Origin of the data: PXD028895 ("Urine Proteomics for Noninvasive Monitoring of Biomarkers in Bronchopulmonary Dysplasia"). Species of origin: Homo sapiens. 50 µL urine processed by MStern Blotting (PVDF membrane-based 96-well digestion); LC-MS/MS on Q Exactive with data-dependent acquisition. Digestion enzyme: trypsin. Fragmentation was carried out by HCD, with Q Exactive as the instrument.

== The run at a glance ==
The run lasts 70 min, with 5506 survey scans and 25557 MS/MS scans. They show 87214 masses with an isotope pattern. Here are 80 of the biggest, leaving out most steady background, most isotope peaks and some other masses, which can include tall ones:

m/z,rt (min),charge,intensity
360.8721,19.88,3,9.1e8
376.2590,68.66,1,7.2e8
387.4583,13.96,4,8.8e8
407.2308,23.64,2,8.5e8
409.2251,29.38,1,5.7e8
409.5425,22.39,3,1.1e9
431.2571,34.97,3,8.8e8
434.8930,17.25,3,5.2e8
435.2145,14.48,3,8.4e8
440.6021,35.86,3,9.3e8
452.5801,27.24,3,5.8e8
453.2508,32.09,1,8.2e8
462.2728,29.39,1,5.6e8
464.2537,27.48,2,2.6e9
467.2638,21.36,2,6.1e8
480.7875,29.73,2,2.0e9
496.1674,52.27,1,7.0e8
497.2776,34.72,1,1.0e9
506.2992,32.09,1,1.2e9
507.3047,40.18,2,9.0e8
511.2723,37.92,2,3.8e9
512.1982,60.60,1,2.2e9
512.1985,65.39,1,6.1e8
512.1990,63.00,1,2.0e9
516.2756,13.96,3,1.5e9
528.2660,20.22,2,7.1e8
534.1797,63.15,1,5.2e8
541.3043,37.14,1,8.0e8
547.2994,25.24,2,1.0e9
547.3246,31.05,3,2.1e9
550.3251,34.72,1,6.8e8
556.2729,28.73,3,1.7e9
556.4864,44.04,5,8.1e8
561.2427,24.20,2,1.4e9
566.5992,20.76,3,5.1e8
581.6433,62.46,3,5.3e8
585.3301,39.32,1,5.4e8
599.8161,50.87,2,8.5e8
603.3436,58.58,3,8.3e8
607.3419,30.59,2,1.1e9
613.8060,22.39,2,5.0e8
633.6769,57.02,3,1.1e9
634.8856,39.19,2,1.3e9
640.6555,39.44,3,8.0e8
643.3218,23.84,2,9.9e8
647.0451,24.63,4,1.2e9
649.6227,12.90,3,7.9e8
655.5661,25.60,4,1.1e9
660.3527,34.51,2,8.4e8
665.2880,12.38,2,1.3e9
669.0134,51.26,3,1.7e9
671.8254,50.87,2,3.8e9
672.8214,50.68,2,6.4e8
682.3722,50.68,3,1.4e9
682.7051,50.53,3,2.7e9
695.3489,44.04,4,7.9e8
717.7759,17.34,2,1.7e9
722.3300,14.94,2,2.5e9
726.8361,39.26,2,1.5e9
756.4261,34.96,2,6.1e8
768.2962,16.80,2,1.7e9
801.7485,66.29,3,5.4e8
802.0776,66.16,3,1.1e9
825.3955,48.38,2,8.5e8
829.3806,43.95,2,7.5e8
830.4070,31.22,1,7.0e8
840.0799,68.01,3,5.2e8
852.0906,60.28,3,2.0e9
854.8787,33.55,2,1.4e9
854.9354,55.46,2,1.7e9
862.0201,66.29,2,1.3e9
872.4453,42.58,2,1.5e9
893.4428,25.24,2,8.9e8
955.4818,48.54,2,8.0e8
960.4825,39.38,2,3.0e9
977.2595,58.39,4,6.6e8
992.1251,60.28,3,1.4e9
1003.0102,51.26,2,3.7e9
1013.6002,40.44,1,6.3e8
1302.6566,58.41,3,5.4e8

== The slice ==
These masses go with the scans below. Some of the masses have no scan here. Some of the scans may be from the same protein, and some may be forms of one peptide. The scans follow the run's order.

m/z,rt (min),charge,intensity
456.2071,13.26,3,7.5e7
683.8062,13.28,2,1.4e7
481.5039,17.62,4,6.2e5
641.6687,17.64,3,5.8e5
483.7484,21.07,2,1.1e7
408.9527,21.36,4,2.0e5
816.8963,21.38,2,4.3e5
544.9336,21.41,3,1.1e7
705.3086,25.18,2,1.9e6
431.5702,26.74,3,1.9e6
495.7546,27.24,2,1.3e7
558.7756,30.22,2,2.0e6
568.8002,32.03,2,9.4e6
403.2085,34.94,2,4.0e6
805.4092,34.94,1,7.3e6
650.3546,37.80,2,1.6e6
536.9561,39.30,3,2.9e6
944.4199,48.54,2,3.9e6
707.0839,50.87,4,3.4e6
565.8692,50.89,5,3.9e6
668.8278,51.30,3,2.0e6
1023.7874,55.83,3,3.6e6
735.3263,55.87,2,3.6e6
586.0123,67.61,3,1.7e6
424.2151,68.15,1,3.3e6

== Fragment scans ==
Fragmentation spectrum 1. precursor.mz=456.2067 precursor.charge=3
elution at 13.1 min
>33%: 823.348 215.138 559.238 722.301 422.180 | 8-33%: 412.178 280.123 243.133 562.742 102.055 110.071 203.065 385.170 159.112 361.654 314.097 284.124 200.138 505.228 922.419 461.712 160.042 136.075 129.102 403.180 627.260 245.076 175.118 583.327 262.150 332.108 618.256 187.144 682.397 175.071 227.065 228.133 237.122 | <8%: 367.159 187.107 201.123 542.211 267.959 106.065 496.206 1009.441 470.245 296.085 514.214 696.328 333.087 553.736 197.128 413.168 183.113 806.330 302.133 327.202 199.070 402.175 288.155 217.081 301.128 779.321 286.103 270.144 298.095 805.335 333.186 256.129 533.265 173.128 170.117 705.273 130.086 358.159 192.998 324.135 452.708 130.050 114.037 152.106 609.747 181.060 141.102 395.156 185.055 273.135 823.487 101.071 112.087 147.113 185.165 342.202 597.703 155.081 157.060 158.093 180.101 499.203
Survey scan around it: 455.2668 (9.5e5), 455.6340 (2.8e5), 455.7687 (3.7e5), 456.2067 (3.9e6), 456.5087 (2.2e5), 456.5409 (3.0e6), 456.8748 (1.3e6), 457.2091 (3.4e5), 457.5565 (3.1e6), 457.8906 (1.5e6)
Sequence: LEDSVTYHC(+57.02)SR (0.99)
Peak assignments: 823.35 y_6; 215.14 a_2; 559.24 y_4; 722.30 y_5; 422.18 y_3; 412.18 y_6^2; 280.12 y_4^2; 243.13 b_2; 562.74 y_9^2; 102.06 immonium E; 110.07 immonium H; 203.07 int. DS; 159.11 int. SV-CO; 361.65 y_5^2; 314.10 int. EDS-H2O; 284.12 int. DSV-H2O; 505.23 y_8^2; 922.42 y_7; 461.71 y_7^2; 136.08 immonium Y; 403.18 int. DSVT; 627.26 y_10^2; 245.08 int. ED; 175.12 y_1; 262.15 y_2; 332.11 int. EDS; 618.26 y_10-H2O^2; 175.07 int. DS-CO; 227.07 int. ED-H2O; 187.11 int. SV; 201.12 int. VT; 542.21 y_4-NH3; 1009.44 y_8; 553.74 y_9-H2O^2; 183.11 int. VT-H2O; 302.13 int. DSV; 402.18 int. TYH; 288.16 int. SVT; 217.08 int. ED-CO; 301.13 int. YH; 270.14 int. SVT-H2O; 298.10 int. HC(+57.02); 805.34 y_6-H2O; 173.13 int. VT-CO; 705.27 y_5-NH3; 358.16 b_3; 452.71 y_7-H2O^2; 185.06 int. DS-H2O; 273.14 int. YH-CO; 112.09 immonium R-NH3; 158.09 y_1-NH3

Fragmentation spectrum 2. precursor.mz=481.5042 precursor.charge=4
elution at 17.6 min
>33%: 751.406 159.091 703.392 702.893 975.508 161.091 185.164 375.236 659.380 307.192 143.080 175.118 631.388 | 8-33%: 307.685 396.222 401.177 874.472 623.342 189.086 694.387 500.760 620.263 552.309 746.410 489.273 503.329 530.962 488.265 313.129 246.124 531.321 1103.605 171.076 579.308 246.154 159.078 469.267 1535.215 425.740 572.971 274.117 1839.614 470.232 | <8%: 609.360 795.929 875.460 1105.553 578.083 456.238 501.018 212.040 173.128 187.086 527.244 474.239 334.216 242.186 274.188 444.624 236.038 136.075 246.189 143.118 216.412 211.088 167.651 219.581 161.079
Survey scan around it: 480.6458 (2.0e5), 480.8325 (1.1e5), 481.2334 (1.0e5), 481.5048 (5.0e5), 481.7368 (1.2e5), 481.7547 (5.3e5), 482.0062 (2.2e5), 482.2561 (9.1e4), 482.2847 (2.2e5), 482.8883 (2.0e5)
Sequence: STGSWSTLKTQDQKTVR (0.99)
Peak assignments: 159.09 immonium W; 703.39 y_12^2 isotope; 702.89 y_12^2; 975.51 y_8; 161.09 a_2; 375.24 y_3; 659.38 y_11^2; 307.19 y_5-H2O^2; 175.12 y_1; 631.39 y_5; 307.69 y_5-NH3^2; 874.47 y_7; 189.09 b_2; 694.39 y_12-NH3^2; 552.31 y_9^2; 746.41 y_6; 503.33 y_4; 530.96 y_13^3; 488.27 y_8^2; 246.12 int. SW-CO; 1103.61 y_9; 171.08 b_2-H2O; 274.12 int. SW; 795.93 y_13^2; 242.19 int. LK; 274.19 y_2

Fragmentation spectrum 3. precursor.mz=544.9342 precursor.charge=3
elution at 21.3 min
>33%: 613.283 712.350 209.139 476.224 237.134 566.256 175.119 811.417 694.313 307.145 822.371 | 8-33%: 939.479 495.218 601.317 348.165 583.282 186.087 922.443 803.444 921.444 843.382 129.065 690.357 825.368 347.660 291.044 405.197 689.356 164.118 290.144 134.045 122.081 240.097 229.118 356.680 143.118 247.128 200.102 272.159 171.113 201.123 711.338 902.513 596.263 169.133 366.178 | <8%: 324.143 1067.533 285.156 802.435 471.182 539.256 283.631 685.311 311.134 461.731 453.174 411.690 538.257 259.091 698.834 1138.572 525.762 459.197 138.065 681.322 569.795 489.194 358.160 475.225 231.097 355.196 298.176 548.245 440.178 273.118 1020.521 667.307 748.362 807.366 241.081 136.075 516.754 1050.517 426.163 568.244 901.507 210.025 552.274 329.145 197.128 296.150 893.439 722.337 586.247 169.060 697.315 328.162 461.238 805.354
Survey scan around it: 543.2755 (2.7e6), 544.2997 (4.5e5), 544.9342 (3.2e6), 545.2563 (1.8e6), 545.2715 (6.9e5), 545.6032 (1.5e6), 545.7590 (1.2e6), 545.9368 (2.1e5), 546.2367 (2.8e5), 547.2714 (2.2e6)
Sequence: HVEEAQQVVHWDR (0.99)
Peak assignments: 613.28 y_4; 712.35 y_5; 209.14 a_2; 476.22 y_3; 237.13 b_2; 566.26 b_5; 175.12 y_1; 811.42 y_6; 694.31 b_6; 307.15 y_4^2; 822.37 b_7; 939.48 y_7; 495.22 b_4; 348.17 b_3-H2O; 922.44 y_7-NH3; 921.44 b_8; 347.66 b_6^2; 290.14 y_2; 229.12 int. VE; 356.68 y_5^2; 200.10 int. AQ; 201.12 int. VE-CO; 366.18 b_3; 324.14 int. HW; 1067.53 y_8; 539.26 precursor-NH3^3; 283.63 b_5^2; 311.13 int. EAQ-H2O; 461.73 y_7-NH3^2; 411.69 b_7^2; 538.26 a_5; 259.09 int. EE; 698.83 y_11^2; 1138.57 y_9; 525.76 y_8-NH3^2; 459.20 y_3-NH3; 569.80 y_9^2; 358.16 int. VEE; 231.10 int. EE-CO; 548.25 b_5-H2O; 273.12 y_2-NH3; 748.36 y_12^2; 241.08 int. EE-H2O; 1050.52 y_8-NH3; 329.15 int. EAQ; 296.15 int. HW-CO; 328.16 int. AQQ; 461.24 y_7-H2O^2

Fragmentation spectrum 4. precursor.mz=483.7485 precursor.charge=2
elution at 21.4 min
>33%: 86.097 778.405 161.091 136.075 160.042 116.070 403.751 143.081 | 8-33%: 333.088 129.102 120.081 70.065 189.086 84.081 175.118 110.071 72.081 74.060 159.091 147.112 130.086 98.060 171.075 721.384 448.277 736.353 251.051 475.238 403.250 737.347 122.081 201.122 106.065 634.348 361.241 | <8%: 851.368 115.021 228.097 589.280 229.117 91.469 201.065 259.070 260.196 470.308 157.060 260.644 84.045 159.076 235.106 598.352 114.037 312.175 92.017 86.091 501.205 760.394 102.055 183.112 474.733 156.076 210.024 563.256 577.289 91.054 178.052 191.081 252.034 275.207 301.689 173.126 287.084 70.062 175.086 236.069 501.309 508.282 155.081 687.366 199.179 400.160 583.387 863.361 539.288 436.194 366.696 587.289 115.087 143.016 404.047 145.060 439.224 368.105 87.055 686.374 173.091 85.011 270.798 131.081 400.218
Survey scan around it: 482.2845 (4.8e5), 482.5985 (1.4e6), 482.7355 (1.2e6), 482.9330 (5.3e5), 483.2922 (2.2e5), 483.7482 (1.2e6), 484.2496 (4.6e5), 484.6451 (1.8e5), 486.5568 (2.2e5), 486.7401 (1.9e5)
Sequence: STGSWSTLK (0.99)
Peak assignments: 86.10 immonium L/I; 778.41 y_7; 161.09 a_2; 129.10 y_1-H2O; 189.09 b_2; 84.08 immonium K-NH3; 74.06 immonium T; 159.09 immonium W; 147.11 y_1; 130.09 y_1-NH3; 171.08 b_2-H2O; 721.38 y_6; 448.28 y_4; 634.35 y_5; 361.24 y_3; 228.10 b_3-H2O; 260.20 y_2; 501.21 b_5-H2O; 760.39 y_7-H2O

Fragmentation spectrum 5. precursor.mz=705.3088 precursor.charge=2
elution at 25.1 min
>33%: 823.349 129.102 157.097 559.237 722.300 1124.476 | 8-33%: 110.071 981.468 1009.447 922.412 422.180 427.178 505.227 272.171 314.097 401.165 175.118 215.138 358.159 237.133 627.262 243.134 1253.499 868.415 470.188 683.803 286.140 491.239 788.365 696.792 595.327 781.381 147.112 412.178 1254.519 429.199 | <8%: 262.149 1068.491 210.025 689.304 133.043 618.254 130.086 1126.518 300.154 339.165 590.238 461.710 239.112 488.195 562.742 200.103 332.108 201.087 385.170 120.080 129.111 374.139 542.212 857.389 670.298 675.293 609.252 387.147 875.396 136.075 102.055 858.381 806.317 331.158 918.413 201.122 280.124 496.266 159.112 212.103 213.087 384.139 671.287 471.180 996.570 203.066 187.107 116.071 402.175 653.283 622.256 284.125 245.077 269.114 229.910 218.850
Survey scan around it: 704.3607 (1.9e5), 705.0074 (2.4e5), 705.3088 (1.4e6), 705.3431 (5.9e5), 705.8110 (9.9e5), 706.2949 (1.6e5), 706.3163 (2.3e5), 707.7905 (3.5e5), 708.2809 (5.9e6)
Relative to scan 1, the neutral mass is about 43.00 Da heavier. Shared peaks include that scan's y_6, y_6^2, y_7, y_7^2, y_8, y_8^2, y_9^2 and y_10^2. Moved by the same mass: that scan's b_2 to 286.14, b_3 to 401.17.
Sequence: (+43.01)-LEDSVTYHC(+57.02)SR (0.90)
Peak assignments: 823.35 y_6; 129.10 a_1; 157.10 b_1; 559.24 y_4; 722.30 y_5; 1124.48 y_9; 110.07 immonium H; 1009.45 y_8; 922.41 y_7; 422.18 y_3; 505.23 y_8^2; 314.10 int. EDS-H2O; 401.17 b_3; 175.12 y_1; 627.26 y_10^2; 470.19 b_4-H2O; 286.14 b_2; 696.79 precursor-NH3^2; 412.18 y_6^2; 262.15 y_2; 133.04 immonium C(cam); 618.25 b_10^2; 461.71 y_7^2; 488.20 b_4; 562.74 y_9^2; 332.11 int. EDS; 542.21 y_4-NH3; 670.30 b_6-H2O; 609.25 b_10-H2O^2; 136.08 immonium Y; 102.06 immonium E; 806.32 y_6-NH3; 201.12 int. VT; 159.11 int. SV-CO; 203.07 int. DS; 187.11 int. SV; 402.18 int. TYH; 245.08 int. ED

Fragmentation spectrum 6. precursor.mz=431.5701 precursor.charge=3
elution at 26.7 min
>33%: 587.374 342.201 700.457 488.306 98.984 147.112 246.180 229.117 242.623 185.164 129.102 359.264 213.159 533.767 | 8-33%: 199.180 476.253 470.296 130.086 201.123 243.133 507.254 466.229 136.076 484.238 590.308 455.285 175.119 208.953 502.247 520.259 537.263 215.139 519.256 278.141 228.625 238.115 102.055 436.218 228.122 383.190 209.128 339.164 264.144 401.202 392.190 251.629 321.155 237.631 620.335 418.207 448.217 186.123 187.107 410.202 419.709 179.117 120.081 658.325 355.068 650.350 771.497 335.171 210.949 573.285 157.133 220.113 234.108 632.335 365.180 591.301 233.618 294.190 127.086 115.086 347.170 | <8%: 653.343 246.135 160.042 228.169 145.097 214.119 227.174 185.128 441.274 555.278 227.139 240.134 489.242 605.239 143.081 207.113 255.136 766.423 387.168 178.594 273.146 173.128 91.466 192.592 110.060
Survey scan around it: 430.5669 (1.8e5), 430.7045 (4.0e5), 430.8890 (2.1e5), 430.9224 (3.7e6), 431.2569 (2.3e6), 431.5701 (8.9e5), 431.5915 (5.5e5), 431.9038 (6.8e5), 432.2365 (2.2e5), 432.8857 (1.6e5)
Sequence: LLDLYASGERR (0.99)
Peak assignments: 342.20 b_3; 533.77 y_9^2; 199.18 a_2; 476.25 y_8^2; 136.08 immonium Y; 590.31 y_10^2; 455.29 b_4; 175.12 y_1; 102.06 immonium E; 419.71 y_7^2; 658.33 y_6-NH3; 227.17 b_2

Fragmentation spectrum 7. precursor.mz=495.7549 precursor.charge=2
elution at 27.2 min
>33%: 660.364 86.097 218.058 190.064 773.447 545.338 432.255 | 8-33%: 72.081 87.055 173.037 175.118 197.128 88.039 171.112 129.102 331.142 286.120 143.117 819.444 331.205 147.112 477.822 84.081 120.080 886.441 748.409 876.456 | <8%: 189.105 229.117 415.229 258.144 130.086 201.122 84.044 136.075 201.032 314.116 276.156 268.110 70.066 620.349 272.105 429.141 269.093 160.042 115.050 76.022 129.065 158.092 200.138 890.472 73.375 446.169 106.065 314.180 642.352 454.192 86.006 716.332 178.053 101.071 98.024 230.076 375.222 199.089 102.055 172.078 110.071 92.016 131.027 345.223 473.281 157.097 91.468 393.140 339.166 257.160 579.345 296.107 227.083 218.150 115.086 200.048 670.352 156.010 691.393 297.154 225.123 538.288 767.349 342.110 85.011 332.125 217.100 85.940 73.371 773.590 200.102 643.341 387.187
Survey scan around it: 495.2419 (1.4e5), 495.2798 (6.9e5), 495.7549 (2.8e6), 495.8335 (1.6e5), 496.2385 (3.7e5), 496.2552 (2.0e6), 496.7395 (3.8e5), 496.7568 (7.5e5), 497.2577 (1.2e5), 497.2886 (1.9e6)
Sequence: NCIDITGVR (0.99)
Peak assignments: 660.36 y_6; 86.10 immonium L/I; 218.06 b_2; 190.06 a_2; 773.45 y_7; 545.34 y_5; 432.26 y_4; 72.08 immonium V; 87.06 a_1; 175.12 y_1; 88.04 immonium D; 129.10 int. GV-CO; 331.14 b_3; 331.21 y_3; 876.46 y_8; 189.11 int. CI-CO; 229.12 int. ID; 415.23 y_4-NH3; 258.14 int. TGV; 201.12 int. ID-CO; 201.03 b_2-NH3; 314.12 b_3-NH3; 429.14 b_4-NH3; 158.09 y_1-NH3; 446.17 b_4; 314.18 y_3-NH3; 642.35 y_6-H2O; 157.10 int. GV; 257.16 y_2-NH3; 200.05 b_2-H2O; 332.13 int. CID; 217.10 int. CI; 643.34 y_6-NH3; 387.19 int. DITG

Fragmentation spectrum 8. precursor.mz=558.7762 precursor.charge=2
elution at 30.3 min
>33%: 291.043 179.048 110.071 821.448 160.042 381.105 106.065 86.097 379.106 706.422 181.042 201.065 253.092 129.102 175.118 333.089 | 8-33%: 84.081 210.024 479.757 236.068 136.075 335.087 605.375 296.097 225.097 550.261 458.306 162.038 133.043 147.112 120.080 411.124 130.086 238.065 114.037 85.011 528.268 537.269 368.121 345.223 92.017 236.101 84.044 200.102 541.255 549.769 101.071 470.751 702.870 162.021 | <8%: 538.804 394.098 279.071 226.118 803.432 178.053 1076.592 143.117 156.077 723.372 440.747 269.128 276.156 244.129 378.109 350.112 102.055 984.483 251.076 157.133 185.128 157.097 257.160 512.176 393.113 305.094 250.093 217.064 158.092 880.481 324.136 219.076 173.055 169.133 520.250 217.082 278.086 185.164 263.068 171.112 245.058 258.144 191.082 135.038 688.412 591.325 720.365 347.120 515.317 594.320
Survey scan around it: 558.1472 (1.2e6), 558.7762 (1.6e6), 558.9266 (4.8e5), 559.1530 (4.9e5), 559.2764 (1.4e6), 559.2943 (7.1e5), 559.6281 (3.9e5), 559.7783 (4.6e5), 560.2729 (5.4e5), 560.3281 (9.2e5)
Sequence: (+43.01)-DHDTFLAVR (0.70) / anything else (0.30)
Peak assignments: 110.07 immonium H; 821.45 y_7; 86.10 immonium L/I; 706.42 y_6; 175.12 y_1; 479.76 y_8^2; 605.38 y_5; 296.10 b_2; 550.26 precursor-NH3^2; 458.31 y_4; 120.08 immonium F; 411.12 b_3; 345.22 y_3; 549.77 precursor-H2O^2; 470.75 y_8-H2O^2; 803.43 y_7-H2O; 257.16 y_2-NH3; 512.18 b_4; 393.11 b_3-H2O; 158.09 y_1-NH3; 278.09 b_2-H2O; 688.41 y_6-H2O

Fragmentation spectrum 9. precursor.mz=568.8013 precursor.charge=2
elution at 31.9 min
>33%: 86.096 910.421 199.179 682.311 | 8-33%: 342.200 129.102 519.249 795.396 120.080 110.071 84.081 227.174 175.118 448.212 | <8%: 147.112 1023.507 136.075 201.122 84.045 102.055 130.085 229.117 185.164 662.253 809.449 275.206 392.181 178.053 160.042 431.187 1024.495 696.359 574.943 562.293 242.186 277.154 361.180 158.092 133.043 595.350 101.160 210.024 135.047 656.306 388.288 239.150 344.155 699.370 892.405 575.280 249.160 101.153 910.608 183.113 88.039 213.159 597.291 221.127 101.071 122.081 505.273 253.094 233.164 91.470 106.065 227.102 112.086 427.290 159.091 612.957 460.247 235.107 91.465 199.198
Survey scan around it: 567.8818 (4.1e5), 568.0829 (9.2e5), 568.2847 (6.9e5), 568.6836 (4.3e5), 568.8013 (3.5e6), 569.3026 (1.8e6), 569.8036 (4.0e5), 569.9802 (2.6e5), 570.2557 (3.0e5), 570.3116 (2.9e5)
Compared with scan 6, this peptide measures about 156.10 Da lighter. The peaks in common include scan 6's b_2, b_3 and y_1.
Sequence: LLDLYASGER (0.99)
Peak assignments: 86.10 immonium L/I; 910.42 y_8; 199.18 a_2; 682.31 y_6; 342.20 b_3; 519.25 y_5; 795.40 y_7; 227.17 b_2; 175.12 y_1; 448.21 y_4; 1023.51 y_9; 136.08 immonium Y; 201.12 int. LD-CO; 84.05 immonium E-H2O; 102.06 immonium E; 229.12 int. LD; 392.18 int. DLY; 431.19 y_4-NH3; 277.15 int. LY; 361.18 y_3; 158.09 y_1-NH3; 344.16 y_3-NH3; 892.41 y_8-H2O; 249.16 int. LY-CO; 88.04 immonium D; 112.09 immonium R-NH3; 235.11 int. YA

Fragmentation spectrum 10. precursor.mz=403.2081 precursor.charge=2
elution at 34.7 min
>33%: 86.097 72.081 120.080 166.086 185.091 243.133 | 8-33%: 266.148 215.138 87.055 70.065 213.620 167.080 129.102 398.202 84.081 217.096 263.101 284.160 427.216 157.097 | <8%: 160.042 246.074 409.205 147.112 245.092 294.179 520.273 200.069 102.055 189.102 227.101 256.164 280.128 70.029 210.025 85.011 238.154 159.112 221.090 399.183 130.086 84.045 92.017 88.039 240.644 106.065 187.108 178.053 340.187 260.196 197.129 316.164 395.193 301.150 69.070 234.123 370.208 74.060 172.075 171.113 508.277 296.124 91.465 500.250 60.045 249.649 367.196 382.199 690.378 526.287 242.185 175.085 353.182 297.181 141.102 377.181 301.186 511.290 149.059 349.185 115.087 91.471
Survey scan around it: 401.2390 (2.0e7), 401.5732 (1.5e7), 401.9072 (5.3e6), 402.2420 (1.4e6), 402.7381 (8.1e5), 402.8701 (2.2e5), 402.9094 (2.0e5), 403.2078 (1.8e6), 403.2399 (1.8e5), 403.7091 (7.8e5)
Sequence: IEPSVNF (0.90)
Peak assignments: 86.10 immonium L/I; 72.08 immonium V; 120.08 immonium F; 166.09 y_1; 185.09 int. PS; 243.13 b_2; 266.15 int. PSV-H2O; 215.14 a_2; 87.06 immonium N; 70.07 immonium P; 167.08 int. PS-H2O; 398.20 int. PSVN; 263.10 y_2-NH3; 284.16 int. PSV; 427.22 b_4; 157.10 int. PS-CO; 409.21 b_4-H2O; 102.06 immonium E; 227.10 int. EP; 280.13 y_2; 159.11 int. SV-CO; 84.05 immonium E-H2O; 187.11 int. SV; 340.19 b_3; 301.15 int. SVN; 508.28 b_5-H2O; 60.05 immonium S; 526.29 b_5

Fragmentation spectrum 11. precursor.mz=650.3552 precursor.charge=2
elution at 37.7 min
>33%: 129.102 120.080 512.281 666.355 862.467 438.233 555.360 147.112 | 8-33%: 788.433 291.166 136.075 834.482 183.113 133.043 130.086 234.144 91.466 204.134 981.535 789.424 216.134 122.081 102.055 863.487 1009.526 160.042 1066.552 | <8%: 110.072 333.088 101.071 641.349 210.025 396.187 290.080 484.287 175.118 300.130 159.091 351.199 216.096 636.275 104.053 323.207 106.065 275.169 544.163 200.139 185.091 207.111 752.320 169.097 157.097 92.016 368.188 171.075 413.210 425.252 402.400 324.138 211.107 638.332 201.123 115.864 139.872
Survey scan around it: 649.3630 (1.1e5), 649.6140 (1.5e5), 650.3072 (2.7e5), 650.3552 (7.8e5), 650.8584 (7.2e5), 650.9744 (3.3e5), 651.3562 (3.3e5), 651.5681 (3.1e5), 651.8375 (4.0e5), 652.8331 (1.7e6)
Sequence: (+27.99)-DRLVPGPVFGSK (0.75) / anything else (0.25)
Peak assignments: 129.10 y_1-H2O; 120.08 immonium F; 512.28 b_4; 666.36 b_6; 862.47 b_8; 438.23 y_4; 147.11 y_1; 788.43 y_8; 291.17 y_3; 834.48 a_8; 130.09 y_1-NH3; 234.14 y_2; 216.13 y_2-H2O; 641.35 precursor-H2O^2; 396.19 b_3-NH3; 484.29 a_4; 300.13 b_2; 351.20 int. VPGP; 413.21 b_3

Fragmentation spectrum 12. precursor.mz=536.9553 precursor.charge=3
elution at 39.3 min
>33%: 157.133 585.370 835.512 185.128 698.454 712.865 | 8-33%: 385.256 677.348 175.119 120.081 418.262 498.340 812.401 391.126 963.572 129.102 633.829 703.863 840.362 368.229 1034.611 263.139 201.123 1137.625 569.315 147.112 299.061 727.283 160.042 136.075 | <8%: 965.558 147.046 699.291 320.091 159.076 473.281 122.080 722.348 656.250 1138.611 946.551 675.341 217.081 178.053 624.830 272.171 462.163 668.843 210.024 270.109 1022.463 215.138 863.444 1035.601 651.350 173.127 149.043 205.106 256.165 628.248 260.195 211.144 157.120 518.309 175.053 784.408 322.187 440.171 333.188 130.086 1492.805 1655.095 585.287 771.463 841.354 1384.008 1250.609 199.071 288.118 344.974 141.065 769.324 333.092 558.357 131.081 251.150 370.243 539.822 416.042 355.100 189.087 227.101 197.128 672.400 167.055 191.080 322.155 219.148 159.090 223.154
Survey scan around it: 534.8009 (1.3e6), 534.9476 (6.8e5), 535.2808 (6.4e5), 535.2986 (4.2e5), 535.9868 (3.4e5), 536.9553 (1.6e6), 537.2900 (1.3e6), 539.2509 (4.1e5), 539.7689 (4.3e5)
Sequence: ALASECAQHLSLPLR (0.99)
Peak assignments: 157.13 a_2; 585.37 y_5; 835.51 y_7; 185.13 b_2; 698.45 y_6; 712.87 y_13^2; 385.26 y_3; 677.35 y_12^2; 175.12 y_1; 418.26 y_7^2; 498.34 y_4; 391.13 int. ASEC; 963.57 y_8; 633.83 y_11^2; 703.86 y_13-H2O^2; 368.23 y_3-NH3; 1034.61 y_9; 201.12 int. LS; 1137.63 y_10; 569.32 y_10^2; 320.09 int. SEC; 159.08 int. AS; 473.28 y_8-H2O^2; 946.55 y_8-NH3; 217.08 int. SE; 624.83 y_11-H2O^2; 668.84 y_12-NH3^2; 270.11 int. ASE-H2O; 173.13 int. LS-CO; 256.17 b_3; 211.14 int. LP; 175.05 int. CA; 440.17 int. CAQH; 199.07 int. SE-H2O; 288.12 int. ASE; 141.07 int. AS-H2O; 131.08 int. AS-CO; 251.15 int. HL; 189.09 int. SE-CO; 223.15 int. HL-CO

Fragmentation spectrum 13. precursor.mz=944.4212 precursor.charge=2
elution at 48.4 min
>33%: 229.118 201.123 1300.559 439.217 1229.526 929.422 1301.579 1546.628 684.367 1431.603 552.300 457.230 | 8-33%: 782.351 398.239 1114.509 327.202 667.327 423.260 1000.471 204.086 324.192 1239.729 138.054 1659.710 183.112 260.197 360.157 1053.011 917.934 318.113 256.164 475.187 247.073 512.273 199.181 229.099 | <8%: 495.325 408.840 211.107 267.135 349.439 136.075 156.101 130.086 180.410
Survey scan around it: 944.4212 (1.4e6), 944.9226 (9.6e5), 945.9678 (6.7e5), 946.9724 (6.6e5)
Sequence: EVLDMADNAFDDEYLK (0.99)
Peak assignments: 229.12 b_2; 201.12 a_2; 1300.56 y_11; 439.22 b_4-H2O; 1229.53 y_10; 929.42 y_7; 1546.63 y_13; 1431.60 y_12; 552.30 y_4; 457.23 b_4; 782.35 y_6; 1114.51 y_9; 667.33 y_5; 423.26 y_3; 1000.47 y_8; 324.19 b_3-H2O; 1659.71 y_14; 260.20 y_2; 360.16 int. LDM; 318.11 int. DMA; 247.07 int. DM; 211.11 b_2-H2O; 136.08 immonium Y; 130.09 y_1-NH3

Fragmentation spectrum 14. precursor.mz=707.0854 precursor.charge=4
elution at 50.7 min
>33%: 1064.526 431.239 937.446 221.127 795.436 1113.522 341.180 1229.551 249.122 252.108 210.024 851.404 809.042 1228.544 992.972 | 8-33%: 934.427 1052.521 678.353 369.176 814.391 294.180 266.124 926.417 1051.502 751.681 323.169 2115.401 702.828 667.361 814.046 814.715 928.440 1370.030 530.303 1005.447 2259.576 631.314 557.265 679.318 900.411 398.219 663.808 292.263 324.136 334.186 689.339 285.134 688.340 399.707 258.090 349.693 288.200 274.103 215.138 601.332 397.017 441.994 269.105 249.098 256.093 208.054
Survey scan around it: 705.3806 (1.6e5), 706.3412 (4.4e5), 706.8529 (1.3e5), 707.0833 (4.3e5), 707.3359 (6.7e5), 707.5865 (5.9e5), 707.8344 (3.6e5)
Sequence: EGSIWNHQPC(+57.02)FLKDWEMHVHFK (0.90)
Peak assignments: 431.24 y_3; 937.45 y_14^2; 1113.52 y_8; 851.40 y_19^3; 1228.54 y_9; 992.97 y_15-NH3^2; 934.43 b_8-H2O; 369.18 b_4-H2O; 294.18 y_2; 751.68 y_17^3; 702.83 precursor-NH3^4; 667.36 y_5; 928.44 y_14-H2O^2; 530.30 y_4; 1005.45 b_16-H2O^2; 557.27 y_8^2; 334.19 y_5^2; 399.71 y_6^2; 274.10 b_3; 256.09 b_3-H2O

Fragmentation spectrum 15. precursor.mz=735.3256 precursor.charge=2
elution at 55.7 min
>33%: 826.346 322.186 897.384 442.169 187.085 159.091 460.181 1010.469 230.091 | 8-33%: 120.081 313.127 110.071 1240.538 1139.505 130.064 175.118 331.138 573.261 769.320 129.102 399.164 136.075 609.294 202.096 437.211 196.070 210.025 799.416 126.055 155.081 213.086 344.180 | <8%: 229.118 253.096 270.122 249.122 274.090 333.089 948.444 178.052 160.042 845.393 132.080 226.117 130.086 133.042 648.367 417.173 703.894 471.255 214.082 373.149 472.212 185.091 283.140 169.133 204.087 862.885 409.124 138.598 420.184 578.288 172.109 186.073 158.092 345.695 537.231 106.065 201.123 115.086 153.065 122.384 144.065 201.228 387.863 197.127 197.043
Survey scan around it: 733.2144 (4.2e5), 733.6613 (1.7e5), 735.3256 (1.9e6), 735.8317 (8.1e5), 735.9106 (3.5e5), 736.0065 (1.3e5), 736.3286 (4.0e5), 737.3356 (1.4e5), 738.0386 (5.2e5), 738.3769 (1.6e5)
Sequence: (+43.01)-WTELAGC(+57.02)TADFR (0.90)
Peak assignments: 826.35 y_7; 322.19 y_2; 897.38 y_8; 442.17 b_3-H2O; 159.09 immonium W; 460.18 b_3; 1010.47 y_9; 230.09 b_1; 120.08 immonium F; 313.13 b_2-H2O; 1139.51 y_10; 175.12 y_1; 331.14 b_2; 573.26 b_4; 769.32 y_6; 609.29 y_5; 202.10 a_1; 437.21 y_3; 344.18 int. TEL; 133.04 immonium C(cam); 420.18 y_3-NH3; 158.09 y_1-NH3

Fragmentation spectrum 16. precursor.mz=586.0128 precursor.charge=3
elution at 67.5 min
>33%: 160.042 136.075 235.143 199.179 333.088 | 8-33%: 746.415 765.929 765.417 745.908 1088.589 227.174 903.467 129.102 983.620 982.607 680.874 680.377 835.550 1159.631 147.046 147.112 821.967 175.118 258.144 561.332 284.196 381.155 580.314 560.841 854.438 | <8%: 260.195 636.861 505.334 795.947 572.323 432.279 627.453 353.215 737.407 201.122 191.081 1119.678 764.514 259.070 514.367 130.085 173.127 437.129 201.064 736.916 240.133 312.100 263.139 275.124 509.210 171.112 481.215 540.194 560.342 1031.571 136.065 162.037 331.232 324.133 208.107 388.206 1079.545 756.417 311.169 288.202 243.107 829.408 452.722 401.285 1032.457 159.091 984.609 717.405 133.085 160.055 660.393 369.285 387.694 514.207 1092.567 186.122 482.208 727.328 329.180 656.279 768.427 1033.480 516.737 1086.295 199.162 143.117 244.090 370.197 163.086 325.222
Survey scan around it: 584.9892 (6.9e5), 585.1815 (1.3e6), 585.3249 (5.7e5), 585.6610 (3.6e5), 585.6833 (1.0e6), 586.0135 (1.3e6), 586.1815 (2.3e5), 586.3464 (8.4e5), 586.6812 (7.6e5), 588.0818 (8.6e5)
Sequence: LLGLSLAGKDQVETALK (0.99)
Peak assignments: 199.18 a_2; 765.42 y_15^2; 1088.59 y_10; 227.17 b_2; 903.47 y_8; 129.10 y_1-H2O; 680.87 y_13^2 isotope; 680.38 y_13^2; 835.55 b_9-H2O; 1159.63 y_11; 147.11 y_1; 821.97 y_16^2; 258.14 int. GLS; 284.20 b_3; 580.31 y_11^2; 260.20 y_2; 636.86 y_12^2; 432.28 y_4; 130.09 y_1-NH3; 736.92 y_14^2; 240.13 int. GLS-H2O; 1031.57 y_9; 331.23 y_3; 756.42 y_15-H2O^2; 660.39 y_6; 329.18 int. SLAG

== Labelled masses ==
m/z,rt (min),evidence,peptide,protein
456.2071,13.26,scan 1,LEDSVTYHC(+57.02)SR,CFB
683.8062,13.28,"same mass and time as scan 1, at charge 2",LEDSVTYHC(+57.02)SR,CFB
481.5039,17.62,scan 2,STGSWSTLKTQDQKTVR,CFB
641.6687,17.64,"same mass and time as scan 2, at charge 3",STGSWSTLKTQDQKTVR,CFB
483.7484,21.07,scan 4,STGSWSTLK,CFB
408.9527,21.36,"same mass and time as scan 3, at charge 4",HVEEAQQVVHWDR,MXRA8
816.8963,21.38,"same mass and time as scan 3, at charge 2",HVEEAQQVVHWDR,MXRA8
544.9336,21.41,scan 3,HVEEAQQVVHWDR,MXRA8
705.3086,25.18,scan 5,(+43.01)-LEDSVTYHC(+57.02)SR,CFB
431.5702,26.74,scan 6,LLDLYASGERR,MXRA8
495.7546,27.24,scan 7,NCIDITGVR,LMAN2
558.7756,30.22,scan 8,(+43.01)-DHDTFLAVR (uncertain),"LMAN2, if the peptide is right"
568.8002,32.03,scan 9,LLDLYASGER,MXRA8
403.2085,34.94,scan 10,IEPSVNF,LMAN2
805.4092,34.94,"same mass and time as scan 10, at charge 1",IEPSVNF,LMAN2
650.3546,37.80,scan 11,(+27.99)-DRLVPGPVFGSK (uncertain),"LMAN2, if the peptide is right"
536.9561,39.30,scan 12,ALASECAQHLSLPLR,PGLYRP1
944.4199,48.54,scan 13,EVLDMADNAFDDEYLK,ART3
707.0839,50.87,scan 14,EGSIWNHQPC(+57.02)FLKDWEMHVHFK,LMAN2
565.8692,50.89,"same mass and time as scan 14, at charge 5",EGSIWNHQPC(+57.02)FLKDWEMHVHFK,LMAN2
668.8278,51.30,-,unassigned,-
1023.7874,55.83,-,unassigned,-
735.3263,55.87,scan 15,(+43.01)-WTELAGC(+57.02)TADFR,LMAN2
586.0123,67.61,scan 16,LLGLSLAGKDQVETALK,LYVE1
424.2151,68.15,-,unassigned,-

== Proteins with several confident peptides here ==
- Scans 1, 2, 4 and 5: 3 peptides of Complement factor B (CFB, P00751). These scans cover residues 78-94 and 183-193 of its 764 residues.
- Scans 3, 6 and 9: 3 peptides of Matrix remodeling-associated protein 8 (MXRA8, Q9BRK3). These scans cover residues 197-209 and 222-232 of its 442 residues.
- Scans 7, 10, 14 and 15: 4 peptides of Vesicular integral-membrane protein VIP36 (LMAN2, Q12907). These scans cover residues 98-119, 196-207, 238-246 and 292-298 of its 356 residues. Scans 8 and 11 may belong here too.